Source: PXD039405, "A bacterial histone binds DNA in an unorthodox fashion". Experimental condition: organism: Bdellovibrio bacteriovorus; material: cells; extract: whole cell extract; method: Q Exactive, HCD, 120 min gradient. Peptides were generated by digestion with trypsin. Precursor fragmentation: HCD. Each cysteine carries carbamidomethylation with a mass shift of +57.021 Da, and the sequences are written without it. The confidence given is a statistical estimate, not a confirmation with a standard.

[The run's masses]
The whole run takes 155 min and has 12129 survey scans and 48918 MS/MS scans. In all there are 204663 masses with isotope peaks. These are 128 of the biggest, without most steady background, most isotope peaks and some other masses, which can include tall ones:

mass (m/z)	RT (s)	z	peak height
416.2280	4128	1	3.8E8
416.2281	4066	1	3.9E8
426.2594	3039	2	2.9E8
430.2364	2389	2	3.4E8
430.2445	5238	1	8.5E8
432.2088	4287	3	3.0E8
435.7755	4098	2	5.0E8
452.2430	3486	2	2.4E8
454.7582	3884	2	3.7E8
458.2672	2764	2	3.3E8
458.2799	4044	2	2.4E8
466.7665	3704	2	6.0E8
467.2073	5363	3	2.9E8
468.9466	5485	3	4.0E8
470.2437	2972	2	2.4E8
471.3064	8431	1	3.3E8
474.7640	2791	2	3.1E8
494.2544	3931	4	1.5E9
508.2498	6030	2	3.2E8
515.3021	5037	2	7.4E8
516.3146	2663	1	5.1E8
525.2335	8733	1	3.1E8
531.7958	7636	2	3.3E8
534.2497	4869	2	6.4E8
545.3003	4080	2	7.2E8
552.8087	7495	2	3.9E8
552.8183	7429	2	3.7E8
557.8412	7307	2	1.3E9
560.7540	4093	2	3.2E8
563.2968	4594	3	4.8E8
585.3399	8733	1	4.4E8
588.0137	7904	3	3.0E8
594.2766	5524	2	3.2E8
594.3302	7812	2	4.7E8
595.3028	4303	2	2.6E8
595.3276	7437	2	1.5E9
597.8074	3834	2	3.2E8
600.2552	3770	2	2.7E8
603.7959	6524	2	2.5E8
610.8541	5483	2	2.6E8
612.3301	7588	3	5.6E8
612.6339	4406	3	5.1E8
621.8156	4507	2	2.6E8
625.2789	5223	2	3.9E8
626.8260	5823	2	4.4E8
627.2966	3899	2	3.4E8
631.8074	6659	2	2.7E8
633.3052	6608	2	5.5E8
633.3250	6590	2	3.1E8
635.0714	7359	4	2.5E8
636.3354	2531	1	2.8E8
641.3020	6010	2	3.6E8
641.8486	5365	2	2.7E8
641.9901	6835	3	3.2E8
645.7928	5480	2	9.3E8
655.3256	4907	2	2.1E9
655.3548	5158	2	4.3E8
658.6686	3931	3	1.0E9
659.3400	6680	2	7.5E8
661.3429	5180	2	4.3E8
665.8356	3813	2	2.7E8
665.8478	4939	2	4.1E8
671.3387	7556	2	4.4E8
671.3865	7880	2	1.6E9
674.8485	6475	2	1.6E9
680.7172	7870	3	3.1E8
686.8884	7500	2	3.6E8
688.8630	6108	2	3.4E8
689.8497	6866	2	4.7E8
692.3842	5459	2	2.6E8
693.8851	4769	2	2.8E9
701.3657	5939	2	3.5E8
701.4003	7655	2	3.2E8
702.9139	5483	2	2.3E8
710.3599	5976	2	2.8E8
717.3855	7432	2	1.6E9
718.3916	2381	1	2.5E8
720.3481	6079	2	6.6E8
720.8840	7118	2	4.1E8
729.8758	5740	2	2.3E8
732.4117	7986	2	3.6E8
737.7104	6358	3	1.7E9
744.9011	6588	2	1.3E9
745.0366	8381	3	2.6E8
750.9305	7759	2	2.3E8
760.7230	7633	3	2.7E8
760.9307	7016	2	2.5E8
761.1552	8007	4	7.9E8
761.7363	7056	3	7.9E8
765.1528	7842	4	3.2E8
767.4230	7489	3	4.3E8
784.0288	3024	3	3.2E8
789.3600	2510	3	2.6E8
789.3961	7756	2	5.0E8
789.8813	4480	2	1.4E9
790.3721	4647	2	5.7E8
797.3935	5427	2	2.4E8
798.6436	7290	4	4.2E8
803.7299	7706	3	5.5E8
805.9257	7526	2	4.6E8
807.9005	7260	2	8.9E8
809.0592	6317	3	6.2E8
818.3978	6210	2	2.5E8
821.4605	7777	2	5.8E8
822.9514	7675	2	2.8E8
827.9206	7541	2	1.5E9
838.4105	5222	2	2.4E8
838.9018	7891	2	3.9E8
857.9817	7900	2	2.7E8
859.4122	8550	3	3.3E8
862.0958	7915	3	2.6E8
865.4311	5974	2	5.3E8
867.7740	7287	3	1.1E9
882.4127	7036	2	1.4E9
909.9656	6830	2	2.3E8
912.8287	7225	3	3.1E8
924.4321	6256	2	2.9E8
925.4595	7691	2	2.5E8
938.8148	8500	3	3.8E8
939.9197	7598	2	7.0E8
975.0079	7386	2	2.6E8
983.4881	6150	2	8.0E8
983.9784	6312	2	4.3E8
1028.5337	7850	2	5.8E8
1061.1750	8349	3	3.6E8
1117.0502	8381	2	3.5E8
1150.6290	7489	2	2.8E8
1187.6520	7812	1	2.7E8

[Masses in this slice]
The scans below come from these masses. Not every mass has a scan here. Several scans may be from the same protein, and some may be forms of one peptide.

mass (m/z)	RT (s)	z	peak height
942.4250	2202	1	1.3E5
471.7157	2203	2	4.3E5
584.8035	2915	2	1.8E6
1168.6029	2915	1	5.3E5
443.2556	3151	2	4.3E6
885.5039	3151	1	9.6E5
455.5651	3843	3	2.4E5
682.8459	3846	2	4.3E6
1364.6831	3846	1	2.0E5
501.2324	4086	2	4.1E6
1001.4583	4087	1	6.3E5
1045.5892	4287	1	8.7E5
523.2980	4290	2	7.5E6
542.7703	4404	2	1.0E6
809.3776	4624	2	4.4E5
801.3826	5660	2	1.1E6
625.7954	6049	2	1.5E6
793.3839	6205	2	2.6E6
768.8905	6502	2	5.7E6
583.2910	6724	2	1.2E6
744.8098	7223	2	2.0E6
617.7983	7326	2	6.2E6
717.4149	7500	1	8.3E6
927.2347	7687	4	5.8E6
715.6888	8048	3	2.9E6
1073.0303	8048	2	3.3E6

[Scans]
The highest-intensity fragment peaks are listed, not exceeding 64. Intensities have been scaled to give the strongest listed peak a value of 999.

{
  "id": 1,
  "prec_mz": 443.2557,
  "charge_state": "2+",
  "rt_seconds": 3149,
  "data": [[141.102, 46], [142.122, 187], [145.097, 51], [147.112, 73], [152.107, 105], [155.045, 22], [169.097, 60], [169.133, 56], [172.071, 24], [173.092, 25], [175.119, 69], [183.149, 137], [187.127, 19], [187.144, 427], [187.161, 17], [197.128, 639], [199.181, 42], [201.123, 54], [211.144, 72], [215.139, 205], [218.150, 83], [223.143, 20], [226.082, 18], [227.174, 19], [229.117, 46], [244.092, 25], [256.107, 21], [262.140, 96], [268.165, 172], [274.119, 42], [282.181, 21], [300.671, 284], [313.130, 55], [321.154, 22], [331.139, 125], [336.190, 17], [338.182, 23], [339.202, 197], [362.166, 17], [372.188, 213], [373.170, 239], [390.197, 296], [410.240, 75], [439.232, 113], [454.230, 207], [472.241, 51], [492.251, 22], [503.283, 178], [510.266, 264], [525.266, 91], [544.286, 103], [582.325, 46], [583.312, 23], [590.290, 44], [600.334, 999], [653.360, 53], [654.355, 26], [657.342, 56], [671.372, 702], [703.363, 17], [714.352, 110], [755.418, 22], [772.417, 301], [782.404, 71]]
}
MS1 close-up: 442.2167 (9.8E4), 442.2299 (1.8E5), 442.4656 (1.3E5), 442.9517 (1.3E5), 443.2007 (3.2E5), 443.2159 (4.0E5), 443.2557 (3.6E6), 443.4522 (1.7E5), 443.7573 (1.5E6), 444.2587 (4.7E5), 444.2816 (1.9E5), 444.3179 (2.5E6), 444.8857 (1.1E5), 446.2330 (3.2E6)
Peptide call: LTAPIQDK (99%)
Fragment assignments: y1 = 147.112, y2 = 262.140, y3 = 390.197, y4 = 503.283, y5 = 600.334, y5++ = 300.671, y6 = 671.372, y6++ = 336.190, y7 = 772.417, b2 = 215.139, y3-H2O = 372.188, y3-NH3 = 373.170, y5-H2O = 582.325, y5-NH3 = 583.312, y6-H2O = 653.360, b2-H2O = 197.128, b3-H2O = 268.165, a2 = 187.144, int. AP-CO = 141.102, int. TA-CO = 145.097, int. AP = 169.097, int. TA = 173.092, int. PI-CO = 183.149, int. PI = 211.144, int. QD = 244.092, int. API = 282.181, int. PIQ = 339.202, int. APIQ = 410.240, int. PIQD = 454.230

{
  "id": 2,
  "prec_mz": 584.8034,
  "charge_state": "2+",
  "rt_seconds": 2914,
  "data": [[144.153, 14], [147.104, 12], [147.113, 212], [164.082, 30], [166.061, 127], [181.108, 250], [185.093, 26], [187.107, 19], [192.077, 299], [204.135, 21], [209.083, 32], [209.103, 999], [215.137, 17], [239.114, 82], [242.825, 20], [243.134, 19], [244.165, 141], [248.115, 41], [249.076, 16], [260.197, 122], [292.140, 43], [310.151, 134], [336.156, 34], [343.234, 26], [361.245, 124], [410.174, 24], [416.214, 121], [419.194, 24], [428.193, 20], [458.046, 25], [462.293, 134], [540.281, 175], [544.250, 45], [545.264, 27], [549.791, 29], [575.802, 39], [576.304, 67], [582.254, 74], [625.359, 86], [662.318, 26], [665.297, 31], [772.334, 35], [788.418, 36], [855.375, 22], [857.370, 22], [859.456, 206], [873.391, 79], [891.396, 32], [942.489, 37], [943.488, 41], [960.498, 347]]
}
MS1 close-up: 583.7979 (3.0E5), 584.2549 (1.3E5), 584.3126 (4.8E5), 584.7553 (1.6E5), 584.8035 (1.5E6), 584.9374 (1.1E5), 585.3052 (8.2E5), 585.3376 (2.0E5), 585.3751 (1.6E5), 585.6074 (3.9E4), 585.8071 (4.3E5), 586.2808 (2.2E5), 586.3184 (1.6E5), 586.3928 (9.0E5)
Peptide call: AHTAYYTTLK (99%)
Fragment assignments: y1 = 147.113, y2 = 260.197, y3 = 361.245, y4 = 462.293, y5 = 625.359, y6 = 788.418, y7 = 859.456, y8 = 960.498, b2 = 209.103, b3 = 310.151, b5 = 544.250, y3-H2O = 343.234, y8-H2O = 942.489, y9-H2O++ = 540.281, b3-H2O = 292.140, b8-H2O = 891.396, a2 = 181.108, precursor-H2O++ = 575.802, int. TL = 215.137, int. HT = 239.114, int. TAY = 336.156, y8-H2O iso1 = 943.488

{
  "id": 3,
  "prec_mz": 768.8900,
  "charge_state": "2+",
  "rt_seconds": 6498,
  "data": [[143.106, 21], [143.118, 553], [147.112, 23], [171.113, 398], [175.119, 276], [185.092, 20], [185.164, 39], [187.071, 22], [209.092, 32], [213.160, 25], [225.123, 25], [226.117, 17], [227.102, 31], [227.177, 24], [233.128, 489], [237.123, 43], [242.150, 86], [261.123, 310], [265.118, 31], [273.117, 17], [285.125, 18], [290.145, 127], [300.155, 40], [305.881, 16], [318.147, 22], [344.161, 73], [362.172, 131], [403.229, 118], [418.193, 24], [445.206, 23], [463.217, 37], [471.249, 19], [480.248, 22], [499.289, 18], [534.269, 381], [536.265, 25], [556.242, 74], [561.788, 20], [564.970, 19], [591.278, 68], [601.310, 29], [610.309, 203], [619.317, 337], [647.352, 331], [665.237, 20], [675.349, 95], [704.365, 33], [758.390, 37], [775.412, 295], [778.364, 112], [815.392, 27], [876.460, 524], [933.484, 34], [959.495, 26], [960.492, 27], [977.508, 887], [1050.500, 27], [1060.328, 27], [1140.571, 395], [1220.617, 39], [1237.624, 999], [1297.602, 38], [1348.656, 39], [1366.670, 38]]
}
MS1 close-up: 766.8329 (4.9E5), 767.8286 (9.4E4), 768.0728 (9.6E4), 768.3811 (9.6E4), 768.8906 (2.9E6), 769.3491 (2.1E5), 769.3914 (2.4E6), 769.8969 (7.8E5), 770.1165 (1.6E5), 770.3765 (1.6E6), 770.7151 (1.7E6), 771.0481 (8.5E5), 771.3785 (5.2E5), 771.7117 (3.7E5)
Peptide call: GLEPYTTQIMIDR (99%)
Fragment assignments: y1 = 175.119, y2 = 290.145, y3 = 403.229, y4 = 534.269, y5 = 647.352, y6 = 775.412, y7 = 876.460, y8 = 977.508, y9 = 1140.571, y10 = 1237.624, y10++ = 619.317, y11 = 1366.670, b2 = 171.113, b3 = 300.155, y2-NH3 = 273.117, y6-NH3 = 758.390, y8-H2O = 959.495, y8-H2O++ = 480.248, y9-H2O++ = 561.788, y10-H2O++ = 610.309, y11-H2O = 1348.656, a2 = 143.118, int. EP-H2O = 209.092, int. EP = 227.102, int. PY-CO = 233.128, int. YT-CO = 237.123, int. QI = 242.150, int. PY = 261.123, int. YT = 265.118, int. PYT-H2O = 344.161, int. PYT = 362.172, int. PYTT = 463.217, int. PYTTQ = 591.278, int. PYTTQI = 704.365, y8-H2O iso1 = 960.492

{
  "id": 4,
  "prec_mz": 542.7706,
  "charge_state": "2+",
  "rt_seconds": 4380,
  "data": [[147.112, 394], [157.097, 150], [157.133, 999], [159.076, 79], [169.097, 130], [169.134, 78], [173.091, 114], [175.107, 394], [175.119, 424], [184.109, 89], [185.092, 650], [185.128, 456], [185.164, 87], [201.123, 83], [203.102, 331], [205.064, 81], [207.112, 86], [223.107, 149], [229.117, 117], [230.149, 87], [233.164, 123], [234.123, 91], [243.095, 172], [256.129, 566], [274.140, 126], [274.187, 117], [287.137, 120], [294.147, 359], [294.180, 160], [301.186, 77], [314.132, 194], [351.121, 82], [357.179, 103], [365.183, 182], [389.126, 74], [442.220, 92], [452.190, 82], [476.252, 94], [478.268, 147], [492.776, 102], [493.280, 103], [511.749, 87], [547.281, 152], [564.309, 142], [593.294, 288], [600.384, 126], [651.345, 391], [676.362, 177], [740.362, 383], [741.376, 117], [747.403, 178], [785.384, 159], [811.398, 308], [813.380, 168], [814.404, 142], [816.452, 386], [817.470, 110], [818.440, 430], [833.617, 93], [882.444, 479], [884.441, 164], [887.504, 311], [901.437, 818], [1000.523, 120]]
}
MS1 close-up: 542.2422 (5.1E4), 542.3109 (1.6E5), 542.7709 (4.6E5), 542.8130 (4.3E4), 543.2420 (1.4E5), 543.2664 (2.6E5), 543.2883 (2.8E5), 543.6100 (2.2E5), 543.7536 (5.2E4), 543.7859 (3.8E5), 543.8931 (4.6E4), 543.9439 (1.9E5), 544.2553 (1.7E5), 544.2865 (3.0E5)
Peptide call: TTAAFDLAM[+15.9949]K (99%)
Fragment assignments: y1 = 147.112, y2 = 294.147, y3 = 365.183, y4 = 478.268, y5 = 593.294, y6 = 740.362, y7 = 811.398, y8 = 882.444, b2 = 203.102, b3 = 274.140, y2-CH4SO = 230.149, y3-CH4SO = 301.186, y6-CH4SO = 676.362, y7-CH4SO = 747.403, y8-CH4SO = 818.440, b2-H2O = 185.092, b3-H2O = 256.129, a2 = 175.107

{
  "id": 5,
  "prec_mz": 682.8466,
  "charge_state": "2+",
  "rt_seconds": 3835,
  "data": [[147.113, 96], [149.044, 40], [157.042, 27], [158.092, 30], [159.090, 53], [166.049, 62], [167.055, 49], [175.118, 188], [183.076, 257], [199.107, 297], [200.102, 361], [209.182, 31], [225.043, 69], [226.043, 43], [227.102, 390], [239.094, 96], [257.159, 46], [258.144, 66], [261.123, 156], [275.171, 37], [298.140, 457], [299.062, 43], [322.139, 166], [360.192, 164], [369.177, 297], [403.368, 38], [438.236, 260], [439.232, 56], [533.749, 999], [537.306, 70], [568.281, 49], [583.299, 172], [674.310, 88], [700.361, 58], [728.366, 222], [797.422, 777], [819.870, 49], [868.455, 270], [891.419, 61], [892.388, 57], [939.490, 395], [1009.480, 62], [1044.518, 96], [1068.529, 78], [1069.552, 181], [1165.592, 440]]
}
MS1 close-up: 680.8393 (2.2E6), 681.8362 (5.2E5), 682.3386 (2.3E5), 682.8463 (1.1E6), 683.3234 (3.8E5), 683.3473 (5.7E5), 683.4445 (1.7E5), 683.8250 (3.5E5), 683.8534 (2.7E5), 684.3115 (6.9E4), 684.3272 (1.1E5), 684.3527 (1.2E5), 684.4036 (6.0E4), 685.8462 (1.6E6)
Peptide call: AQPEAAPYVYQK (99%)
Fragment assignments: y1 = 147.113, y2 = 275.171, y3 = 438.236, y4 = 537.306, y5 = 700.361, y6 = 797.422, y7 = 868.455, y8 = 939.490, y9 = 1068.529, y10 = 1165.592, y10++ = 583.299, b2 = 200.102, b6 = 568.281, y2-H2O = 257.159, y2-NH3 = 258.144, b2-NH3 = 183.076, int. PE-CO = 199.107, int. PE = 227.102, int. PY = 261.123, int. PEA = 298.140, int. PYV = 360.192, int. PEAA = 369.177

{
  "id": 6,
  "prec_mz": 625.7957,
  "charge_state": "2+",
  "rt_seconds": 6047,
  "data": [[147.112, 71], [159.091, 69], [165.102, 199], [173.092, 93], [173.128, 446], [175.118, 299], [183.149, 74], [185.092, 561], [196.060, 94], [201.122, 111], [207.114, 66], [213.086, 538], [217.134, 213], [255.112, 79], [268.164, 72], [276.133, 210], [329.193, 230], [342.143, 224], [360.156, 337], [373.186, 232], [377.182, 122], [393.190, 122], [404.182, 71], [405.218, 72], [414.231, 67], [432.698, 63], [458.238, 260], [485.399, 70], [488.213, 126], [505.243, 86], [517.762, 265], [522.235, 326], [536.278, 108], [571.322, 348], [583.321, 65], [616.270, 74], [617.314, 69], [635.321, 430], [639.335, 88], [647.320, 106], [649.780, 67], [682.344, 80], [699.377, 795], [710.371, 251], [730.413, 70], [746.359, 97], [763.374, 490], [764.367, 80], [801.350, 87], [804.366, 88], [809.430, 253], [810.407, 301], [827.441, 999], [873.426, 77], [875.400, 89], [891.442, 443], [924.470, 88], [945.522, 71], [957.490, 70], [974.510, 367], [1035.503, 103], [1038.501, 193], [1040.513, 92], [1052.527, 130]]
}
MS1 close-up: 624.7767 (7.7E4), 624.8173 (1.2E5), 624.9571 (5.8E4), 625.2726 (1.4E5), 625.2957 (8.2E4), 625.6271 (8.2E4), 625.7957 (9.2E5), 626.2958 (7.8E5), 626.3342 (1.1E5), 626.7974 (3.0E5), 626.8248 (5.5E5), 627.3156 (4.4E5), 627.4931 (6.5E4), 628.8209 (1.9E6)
Peptide call: DPFQQLEAM[+15.9949]R (99%)
Fragment assignments: y1 = 175.118, y3 = 393.190, y4 = 522.235, y5 = 635.321, y6 = 763.374, y7 = 891.442, y8 = 1038.501, b2 = 213.086, b3 = 360.156, b4 = 488.213, b5 = 616.270, y3-CH4SO = 329.193, y4-CH4SO = 458.238, y5-CH4SO = 571.322, y5-H2O = 617.314, y6-CH4SO = 699.377, y6-H2O++ = 373.186, y7-H2O = 873.426, y8-CH4SO = 974.510, b3-H2O = 342.143, a2 = 185.092

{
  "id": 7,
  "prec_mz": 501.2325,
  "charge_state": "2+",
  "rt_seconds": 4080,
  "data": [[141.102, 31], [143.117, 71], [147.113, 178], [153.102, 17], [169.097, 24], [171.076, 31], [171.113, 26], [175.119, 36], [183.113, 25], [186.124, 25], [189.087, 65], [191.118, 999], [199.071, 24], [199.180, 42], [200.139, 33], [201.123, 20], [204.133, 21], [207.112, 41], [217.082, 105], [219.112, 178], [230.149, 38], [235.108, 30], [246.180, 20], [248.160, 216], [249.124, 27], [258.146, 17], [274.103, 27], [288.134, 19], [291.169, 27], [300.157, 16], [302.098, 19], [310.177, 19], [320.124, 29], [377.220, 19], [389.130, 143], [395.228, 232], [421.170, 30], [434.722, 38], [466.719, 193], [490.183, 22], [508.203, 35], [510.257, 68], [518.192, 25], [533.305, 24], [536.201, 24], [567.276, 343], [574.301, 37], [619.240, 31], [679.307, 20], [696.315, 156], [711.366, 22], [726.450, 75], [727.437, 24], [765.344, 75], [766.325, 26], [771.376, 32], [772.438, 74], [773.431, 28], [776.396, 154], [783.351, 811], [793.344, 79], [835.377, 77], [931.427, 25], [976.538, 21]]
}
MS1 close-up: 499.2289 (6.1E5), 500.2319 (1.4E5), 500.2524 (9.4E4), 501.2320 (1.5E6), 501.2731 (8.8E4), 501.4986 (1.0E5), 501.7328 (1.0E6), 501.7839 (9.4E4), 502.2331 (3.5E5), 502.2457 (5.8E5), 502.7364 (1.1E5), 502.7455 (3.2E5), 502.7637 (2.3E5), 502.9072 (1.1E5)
Peptide call: AFSEGDFTK (99%)
Fragment assignments: y1 = 147.113, y2 = 248.160, y3 = 395.228, y4 = 510.257, y5 = 567.276, y6 = 696.315, y7 = 783.351, b2 = 219.112, y2-H2O = 230.149, y3-H2O = 377.220, y7-H2O = 765.344, y7-NH3 = 766.325, b3-H2O = 288.134, a2 = 191.118, int. SE-CO = 189.087, int. SE-H2O = 199.071, int. FS-CO = 207.112, int. SE = 217.082, int. FS = 235.108, int. FT = 249.124, int. SEG = 274.103, int. EGD = 302.098, int. GDF = 320.124, int. SEGD = 389.130, int. FSEG = 421.170

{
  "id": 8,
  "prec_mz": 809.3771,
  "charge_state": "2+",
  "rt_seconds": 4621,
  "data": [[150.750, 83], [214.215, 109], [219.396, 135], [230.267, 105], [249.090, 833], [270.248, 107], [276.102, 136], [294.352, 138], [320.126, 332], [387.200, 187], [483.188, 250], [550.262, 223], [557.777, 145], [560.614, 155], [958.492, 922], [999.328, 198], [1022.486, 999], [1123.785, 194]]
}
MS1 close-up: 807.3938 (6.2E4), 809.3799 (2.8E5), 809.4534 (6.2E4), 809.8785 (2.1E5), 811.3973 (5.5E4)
Peptide call: M[+15.9949]TAYLPASSDM[+15.9949]TIGK (90%)
Fragment assignments: y10 = 1022.486, b2 = 249.090, b3 = 320.126, b4 = 483.188

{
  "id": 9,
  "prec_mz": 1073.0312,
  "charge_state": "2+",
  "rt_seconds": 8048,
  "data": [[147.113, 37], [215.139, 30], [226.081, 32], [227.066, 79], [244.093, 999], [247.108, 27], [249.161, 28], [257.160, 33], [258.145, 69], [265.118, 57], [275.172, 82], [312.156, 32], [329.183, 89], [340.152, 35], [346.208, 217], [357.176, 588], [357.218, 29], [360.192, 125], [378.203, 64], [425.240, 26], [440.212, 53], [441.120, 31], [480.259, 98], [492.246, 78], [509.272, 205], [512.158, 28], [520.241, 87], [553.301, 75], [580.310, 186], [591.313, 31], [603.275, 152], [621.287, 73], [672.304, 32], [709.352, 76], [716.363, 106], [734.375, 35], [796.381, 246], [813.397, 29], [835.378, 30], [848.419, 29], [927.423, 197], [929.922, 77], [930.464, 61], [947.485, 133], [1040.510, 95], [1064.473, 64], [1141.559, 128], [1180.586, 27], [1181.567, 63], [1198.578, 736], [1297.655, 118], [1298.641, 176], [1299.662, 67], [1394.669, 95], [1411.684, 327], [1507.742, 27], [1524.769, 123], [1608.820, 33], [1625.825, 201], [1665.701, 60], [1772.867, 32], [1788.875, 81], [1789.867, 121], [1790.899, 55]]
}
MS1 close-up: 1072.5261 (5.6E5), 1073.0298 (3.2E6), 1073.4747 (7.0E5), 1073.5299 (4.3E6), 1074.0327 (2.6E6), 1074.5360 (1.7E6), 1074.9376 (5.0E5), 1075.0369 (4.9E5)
Peptide call: DQLYTLNVGTLMSEAYAQK (99%)
Fragment assignments: y1 = 147.113, y2 = 275.172, y3 = 346.208, y4 = 509.272, y5 = 580.310, y6 = 709.352, y7 = 796.381, y8 = 927.423, y9 = 1040.510, y10 = 1141.559, y11 = 1198.578, y12 = 1297.655, y13 = 1411.684, y14 = 1524.769, y15 = 1625.825, y16 = 1788.875, b2 = 244.093, b3 = 357.176, b4 = 520.241, b5 = 621.287, b6 = 734.375, b7 = 848.419, b8 = 947.485, y2-H2O = 257.160, y2-NH3 = 258.145, y4-NH3 = 492.246, y13-NH3 = 1394.669, y14-NH3 = 1507.742, b2-H2O = 226.081, b2-NH3 = 227.066, b3-NH3 = 340.152, b5-H2O = 603.275, b6-H2O = 716.363, b8-NH3 = 930.464, a3 = 329.183, int. TL = 215.139, int. YT-H2O = 247.108, int. YT = 265.118, int. LYT-H2O = 360.192, int. LYT = 378.203, y16 iso1 = 1789.867

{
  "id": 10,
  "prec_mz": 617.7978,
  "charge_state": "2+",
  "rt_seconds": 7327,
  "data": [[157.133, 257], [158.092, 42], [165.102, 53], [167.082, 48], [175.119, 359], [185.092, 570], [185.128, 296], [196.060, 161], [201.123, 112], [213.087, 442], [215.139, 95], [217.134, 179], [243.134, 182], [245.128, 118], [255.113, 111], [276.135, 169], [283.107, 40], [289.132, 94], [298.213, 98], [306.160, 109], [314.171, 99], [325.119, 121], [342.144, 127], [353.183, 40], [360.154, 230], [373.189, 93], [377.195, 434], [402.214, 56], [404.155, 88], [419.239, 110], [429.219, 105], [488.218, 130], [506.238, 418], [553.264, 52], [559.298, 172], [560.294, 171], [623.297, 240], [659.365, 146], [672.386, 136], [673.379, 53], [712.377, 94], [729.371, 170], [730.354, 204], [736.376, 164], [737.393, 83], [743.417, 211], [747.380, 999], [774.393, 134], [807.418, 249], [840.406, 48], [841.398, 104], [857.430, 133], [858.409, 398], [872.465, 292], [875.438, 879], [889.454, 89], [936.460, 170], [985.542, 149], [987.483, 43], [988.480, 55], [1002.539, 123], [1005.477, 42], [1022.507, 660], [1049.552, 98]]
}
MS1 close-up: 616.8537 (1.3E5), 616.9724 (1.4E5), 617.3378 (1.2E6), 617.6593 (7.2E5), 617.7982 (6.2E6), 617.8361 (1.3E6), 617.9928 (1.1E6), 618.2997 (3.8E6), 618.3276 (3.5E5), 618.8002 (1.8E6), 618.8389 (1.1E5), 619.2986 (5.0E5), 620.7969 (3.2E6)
Compared with scan 6, this peptide measures about 16.00 Da lighter. Recurring here: that scan's b2, b3, b4 and y1. Shifted by that mass: that scan's y3 to 377.195, y4 to 506.238, y6 to 747.380, y7 to 875.438, y8 to 1022.507.
Peptide call: DPFQQLEAMR (99%)
Fragment assignments: y1 = 175.119, y2 = 306.160, y3 = 377.195, y4 = 506.238, y6 = 747.380, y7 = 875.438, y8 = 1022.507, b2 = 213.087, b3 = 360.154, b4 = 488.218, y1-NH3 = 158.092, y2-NH3 = 289.132, y6-H2O = 729.371, y6-NH3 = 730.354, y7-H2O = 857.430, y7-H2O++ = 429.219, y8-NH3 = 1005.477, b3-H2O = 342.144, a2 = 185.092, int. LE-CO = 215.139, int. PF-CO = 217.134, int. LE = 243.134, int. PF = 245.128, int. FQ = 276.135, int. LEA = 314.171, int. PFQ = 373.189
Probably mixed in: ALLEALGM[+15.9949]PFR (2+), giving b2 = 185.128, b3 = 298.213, y3 = 419.239, y5 = 623.297, y6 = 736.376, y7 = 807.418, y8 = 936.460

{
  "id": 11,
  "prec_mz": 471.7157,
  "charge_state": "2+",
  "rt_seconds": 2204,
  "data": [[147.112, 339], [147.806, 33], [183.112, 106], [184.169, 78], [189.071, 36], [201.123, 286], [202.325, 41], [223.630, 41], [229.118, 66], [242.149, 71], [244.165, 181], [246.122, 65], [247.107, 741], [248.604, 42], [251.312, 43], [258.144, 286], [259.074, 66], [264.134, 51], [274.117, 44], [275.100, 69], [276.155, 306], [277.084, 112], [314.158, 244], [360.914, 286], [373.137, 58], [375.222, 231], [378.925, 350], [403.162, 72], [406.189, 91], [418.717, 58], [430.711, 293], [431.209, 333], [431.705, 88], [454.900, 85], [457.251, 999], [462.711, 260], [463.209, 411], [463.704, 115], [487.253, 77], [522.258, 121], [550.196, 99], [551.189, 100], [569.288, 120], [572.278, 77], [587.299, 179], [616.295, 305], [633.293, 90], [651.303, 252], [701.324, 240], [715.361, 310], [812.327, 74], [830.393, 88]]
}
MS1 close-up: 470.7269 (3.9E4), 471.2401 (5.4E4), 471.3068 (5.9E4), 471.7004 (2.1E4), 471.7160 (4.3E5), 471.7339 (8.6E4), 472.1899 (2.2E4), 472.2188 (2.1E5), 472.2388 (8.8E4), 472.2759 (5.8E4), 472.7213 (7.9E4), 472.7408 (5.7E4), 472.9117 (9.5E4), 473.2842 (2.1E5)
Peptide call: QYEM[+15.9949]VEK (99%)
Fragment assignments: y1 = 147.112, y2 = 276.155, y3 = 375.222, y4 = 522.258, y5 = 651.303, y2-H2O = 258.144, y5-CH4SO = 587.299, y5-H2O = 633.293, b2-H2O = 274.117, b2-NH3 = 275.100, b3-H2O = 403.162, b4-H2O = 550.196, a2 = 264.134, precursor-H2O++ = 462.711

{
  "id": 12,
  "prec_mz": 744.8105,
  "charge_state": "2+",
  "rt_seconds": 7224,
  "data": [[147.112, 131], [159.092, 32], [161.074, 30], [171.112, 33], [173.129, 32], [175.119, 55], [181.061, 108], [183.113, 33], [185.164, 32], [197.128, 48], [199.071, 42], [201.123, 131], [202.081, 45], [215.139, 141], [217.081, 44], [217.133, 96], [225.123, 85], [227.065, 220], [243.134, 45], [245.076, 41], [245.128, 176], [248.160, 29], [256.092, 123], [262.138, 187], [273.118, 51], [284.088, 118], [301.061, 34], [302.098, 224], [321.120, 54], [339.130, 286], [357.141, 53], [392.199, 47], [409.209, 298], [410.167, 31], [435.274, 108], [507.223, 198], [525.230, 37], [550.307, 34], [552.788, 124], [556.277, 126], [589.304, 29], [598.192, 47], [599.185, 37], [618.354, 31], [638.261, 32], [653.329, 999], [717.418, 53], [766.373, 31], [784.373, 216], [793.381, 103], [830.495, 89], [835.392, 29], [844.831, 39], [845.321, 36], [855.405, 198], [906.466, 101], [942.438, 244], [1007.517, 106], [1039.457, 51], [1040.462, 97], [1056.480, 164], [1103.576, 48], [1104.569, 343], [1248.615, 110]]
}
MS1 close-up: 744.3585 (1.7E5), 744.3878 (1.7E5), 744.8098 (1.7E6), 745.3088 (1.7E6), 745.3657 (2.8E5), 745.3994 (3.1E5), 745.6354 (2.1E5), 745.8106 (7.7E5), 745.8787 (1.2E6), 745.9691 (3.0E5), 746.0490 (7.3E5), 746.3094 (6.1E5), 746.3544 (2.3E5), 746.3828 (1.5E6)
Peptide call: EDGMNSAMPFFDK (99%)
Fragment assignments: y1 = 147.112, y2 = 262.138, y3 = 409.209, y4 = 556.277, y5 = 653.329, y6 = 784.373, y7 = 855.405, y8 = 942.438, y9 = 1056.480, b2 = 245.076, b3 = 302.098, y9-NH3 = 1039.457, b2-H2O = 227.065, b3-H2O = 284.088, a2 = 217.081, int. NS = 202.081, int. PF-CO = 217.133, int. PF = 245.128, int. NSA = 273.118, int. PFF = 392.199, int. PFFD = 507.223

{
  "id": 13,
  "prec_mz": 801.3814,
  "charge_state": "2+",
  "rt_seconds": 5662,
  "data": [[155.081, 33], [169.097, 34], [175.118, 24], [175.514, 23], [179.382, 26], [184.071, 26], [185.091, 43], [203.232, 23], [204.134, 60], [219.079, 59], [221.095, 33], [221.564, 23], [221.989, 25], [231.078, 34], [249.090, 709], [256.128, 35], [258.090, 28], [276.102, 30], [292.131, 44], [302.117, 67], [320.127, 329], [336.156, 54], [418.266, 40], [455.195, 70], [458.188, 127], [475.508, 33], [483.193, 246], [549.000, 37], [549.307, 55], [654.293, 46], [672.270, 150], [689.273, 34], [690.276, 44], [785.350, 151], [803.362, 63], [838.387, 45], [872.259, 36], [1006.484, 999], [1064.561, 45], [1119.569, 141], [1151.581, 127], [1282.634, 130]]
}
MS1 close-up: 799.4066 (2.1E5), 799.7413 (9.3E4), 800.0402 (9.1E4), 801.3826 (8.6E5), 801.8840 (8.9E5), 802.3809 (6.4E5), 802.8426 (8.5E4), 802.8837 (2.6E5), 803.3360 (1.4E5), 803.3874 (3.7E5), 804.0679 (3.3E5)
Relative to scan 8, this peptide measures about 15.99 Da lighter. Recurring here: that scan's b2, b3 and b4. Shifted by that mass: scan 8's y10 to 1006.484.
Peptide call: M[+15.9949]TAYLPASSDMTIGK (99%)
Fragment assignments: y2 = 204.134, y4 = 418.266, y5 = 549.307, y10 = 1006.484, y11 = 1119.569, y12 = 1282.634, b2 = 249.090, b3 = 320.127, b4 = 483.193, b2-CH4SO = 185.091, b2-H2O = 231.078, b3-CH4SO = 256.128, b3-H2O = 302.117, a2 = 221.095, a3 = 292.131, a4 = 455.195, int. PA = 169.097, int. TAY = 336.156, int. PASSD = 458.188

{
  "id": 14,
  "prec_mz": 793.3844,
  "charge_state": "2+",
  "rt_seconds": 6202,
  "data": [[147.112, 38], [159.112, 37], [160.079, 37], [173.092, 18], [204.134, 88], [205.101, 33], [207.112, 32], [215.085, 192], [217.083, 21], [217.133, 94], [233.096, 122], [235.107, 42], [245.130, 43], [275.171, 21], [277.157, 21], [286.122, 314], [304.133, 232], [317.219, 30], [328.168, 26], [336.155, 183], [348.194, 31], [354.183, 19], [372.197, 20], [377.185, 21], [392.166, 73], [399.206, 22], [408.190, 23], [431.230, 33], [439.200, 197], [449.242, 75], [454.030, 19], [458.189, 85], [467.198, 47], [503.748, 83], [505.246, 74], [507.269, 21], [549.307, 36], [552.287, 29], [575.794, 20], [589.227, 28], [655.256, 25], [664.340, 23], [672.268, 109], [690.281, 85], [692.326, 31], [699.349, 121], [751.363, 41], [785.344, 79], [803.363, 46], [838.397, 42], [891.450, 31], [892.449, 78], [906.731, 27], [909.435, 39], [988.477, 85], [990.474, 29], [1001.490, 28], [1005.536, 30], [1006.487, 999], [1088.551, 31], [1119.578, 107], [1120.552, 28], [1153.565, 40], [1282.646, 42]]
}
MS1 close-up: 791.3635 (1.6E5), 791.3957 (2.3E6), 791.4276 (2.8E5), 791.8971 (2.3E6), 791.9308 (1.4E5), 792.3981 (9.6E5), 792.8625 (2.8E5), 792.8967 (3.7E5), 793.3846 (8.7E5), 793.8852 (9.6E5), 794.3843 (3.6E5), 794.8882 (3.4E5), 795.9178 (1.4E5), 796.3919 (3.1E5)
Compared with scan 13, this peptide measures about 15.99 Da lighter. Recurring here: scan 13's y2, y5, y10, y11 and y12. Shifted by that mass: scan 13's b2 to 233.096, b3 to 304.133, b4 to 467.198.
Peptide call: MTAYLPASSDMTIGK (99%)
Fragment assignments: y1 = 147.112, y2 = 204.134, y3 = 317.219, y5 = 549.307, y6 = 664.340, y7 = 751.363, y8 = 838.397, y9 = 909.435, y10 = 1006.487, y10++ = 503.748, y11 = 1119.578, y12 = 1282.646, b2 = 233.096, b3 = 304.133, b4 = 467.198, y10-H2O = 988.477, b2-H2O = 215.085, b3-H2O = 286.122, a2 = 205.101, a4 = 439.200, int. TA = 173.092, int. AY-CO = 207.112, int. AY = 235.107, int. YL = 277.157, int. TAY = 336.155, int. AYL = 348.194, int. TAYL = 449.242, int. PASSD = 458.189, int. PASSDM = 589.227

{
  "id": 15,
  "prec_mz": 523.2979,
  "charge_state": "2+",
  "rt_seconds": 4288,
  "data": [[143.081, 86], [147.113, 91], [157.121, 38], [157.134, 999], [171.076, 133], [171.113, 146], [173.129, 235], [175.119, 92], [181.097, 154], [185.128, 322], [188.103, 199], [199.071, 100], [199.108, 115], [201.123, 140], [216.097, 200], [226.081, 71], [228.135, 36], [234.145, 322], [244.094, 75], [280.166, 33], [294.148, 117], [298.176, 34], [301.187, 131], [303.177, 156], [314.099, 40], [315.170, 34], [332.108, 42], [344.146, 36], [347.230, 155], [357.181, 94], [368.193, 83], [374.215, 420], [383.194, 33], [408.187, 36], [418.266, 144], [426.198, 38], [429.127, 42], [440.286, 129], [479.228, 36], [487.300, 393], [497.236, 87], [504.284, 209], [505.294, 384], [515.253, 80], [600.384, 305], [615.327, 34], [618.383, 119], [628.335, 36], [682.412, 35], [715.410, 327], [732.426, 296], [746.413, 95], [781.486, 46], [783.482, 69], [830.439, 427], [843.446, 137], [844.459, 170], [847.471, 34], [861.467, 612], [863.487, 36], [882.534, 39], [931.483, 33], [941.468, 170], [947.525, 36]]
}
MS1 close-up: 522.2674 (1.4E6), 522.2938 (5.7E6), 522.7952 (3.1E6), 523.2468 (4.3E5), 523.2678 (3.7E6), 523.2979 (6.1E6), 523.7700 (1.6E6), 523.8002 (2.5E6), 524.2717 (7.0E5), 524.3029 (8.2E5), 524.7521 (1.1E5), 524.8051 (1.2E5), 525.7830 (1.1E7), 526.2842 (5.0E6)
Peptide call: AIENLSAISK (99%)
Fragment assignments: y1 = 147.113, y2 = 234.145, y3 = 347.230, y4 = 418.266, y5 = 505.294, y6 = 618.383, y7 = 732.426, y8 = 861.467, b2 = 185.128, b6 = 628.335, a2 = 157.134, int. LS-CO = 173.129, int. LS = 201.123, int. EN-H2O = 226.081, int. NL = 228.135, int. EN = 244.094
Probably mixed in: NTDDLLAGAR (2+), giving y1 = 175.119, b2 = 216.097, y3 = 303.177, y4 = 374.215, y5 = 487.300, y6 = 600.384, y7 = 715.410, y8 = 830.439, y9 = 931.483

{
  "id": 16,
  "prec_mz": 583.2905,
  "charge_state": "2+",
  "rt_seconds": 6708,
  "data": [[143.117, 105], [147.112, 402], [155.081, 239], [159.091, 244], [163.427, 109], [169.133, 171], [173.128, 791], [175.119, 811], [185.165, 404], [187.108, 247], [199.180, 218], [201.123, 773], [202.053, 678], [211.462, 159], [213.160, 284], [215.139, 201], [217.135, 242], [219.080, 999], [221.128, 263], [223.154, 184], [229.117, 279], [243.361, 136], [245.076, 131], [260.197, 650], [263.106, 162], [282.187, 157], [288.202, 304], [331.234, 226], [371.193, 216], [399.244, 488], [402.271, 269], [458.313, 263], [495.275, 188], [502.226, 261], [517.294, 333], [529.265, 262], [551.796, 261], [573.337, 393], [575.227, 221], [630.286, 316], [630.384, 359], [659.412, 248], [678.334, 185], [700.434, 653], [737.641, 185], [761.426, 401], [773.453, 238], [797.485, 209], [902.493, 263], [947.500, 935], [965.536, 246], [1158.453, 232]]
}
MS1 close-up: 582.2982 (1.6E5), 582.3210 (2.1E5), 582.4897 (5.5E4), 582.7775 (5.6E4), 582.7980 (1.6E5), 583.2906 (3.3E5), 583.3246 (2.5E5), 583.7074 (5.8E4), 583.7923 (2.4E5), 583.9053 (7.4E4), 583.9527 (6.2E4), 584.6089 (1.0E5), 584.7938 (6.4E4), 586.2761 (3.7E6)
Peptide call: AM[+15.9949]WMIDAALK (99%)
Fragment assignments: y1 = 147.112, y2 = 260.197, y3 = 331.234, y4 = 402.271, y5 = 517.294, y6 = 630.384, y7 = 761.426, y8 = 947.500, b2 = 219.080, b2-CH4SO = 155.081, int. IDAA = 371.193, immonium W = 159.091

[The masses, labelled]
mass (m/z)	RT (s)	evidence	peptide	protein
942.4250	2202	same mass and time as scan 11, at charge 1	QYEM[+15.9949]VEK	agmU
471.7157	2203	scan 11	QYEM[+15.9949]VEK	agmU
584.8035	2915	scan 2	AHTAYYTTLK	agmU
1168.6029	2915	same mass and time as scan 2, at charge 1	AHTAYYTTLK	agmU
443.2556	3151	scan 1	LTAPIQDK	agmU
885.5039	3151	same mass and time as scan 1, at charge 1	LTAPIQDK	agmU
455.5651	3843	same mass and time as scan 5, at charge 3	AQPEAAPYVYQK	agmU
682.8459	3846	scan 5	AQPEAAPYVYQK	agmU
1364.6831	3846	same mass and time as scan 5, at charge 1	AQPEAAPYVYQK	agmU
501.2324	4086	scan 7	AFSEGDFTK	agmU
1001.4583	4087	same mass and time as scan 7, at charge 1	AFSEGDFTK	agmU
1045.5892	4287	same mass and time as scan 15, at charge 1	AIENLSAISK	agmU
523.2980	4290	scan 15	AIENLSAISK	agmU
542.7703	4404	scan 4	TTAAFDLAM[+15.9949]K	agmU
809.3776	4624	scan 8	M[+15.9949]TAYLPASSDM[+15.9949]TIGK	agmU
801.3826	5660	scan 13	M[+15.9949]TAYLPASSDMTIGK	agmU
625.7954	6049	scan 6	DPFQQLEAM[+15.9949]R	agmU
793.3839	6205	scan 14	MTAYLPASSDMTIGK	agmU
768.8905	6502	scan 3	GLEPYTTQIMIDR	agmU
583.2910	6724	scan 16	AM[+15.9949]WMIDAALK	agmU
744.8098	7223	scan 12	EDGMNSAMPFFDK	agmU
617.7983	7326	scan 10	DPFQQLEAMR	agmU
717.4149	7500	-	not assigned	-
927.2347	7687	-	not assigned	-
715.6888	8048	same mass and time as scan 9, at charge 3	DQLYTLNVGTLMSEAYAQK	agmU
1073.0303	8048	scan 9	DQLYTLNVGTLMSEAYAQK	agmU

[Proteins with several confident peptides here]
- Scans 1, 2, 3, 4, 5, 6, 7, 8, 9, 10, 11, 12, 13, 14, 15 and 16: 13 peptides of Adventurous gliding motility protein U (agmU, Q6MMZ1). These scans cover residues 772-784, 794-803, 855-864, 868-877, 914-921, 967-981, 1020-1026, 1058-1079, 1086-1098 and 1117-1154 of its 1237 residues.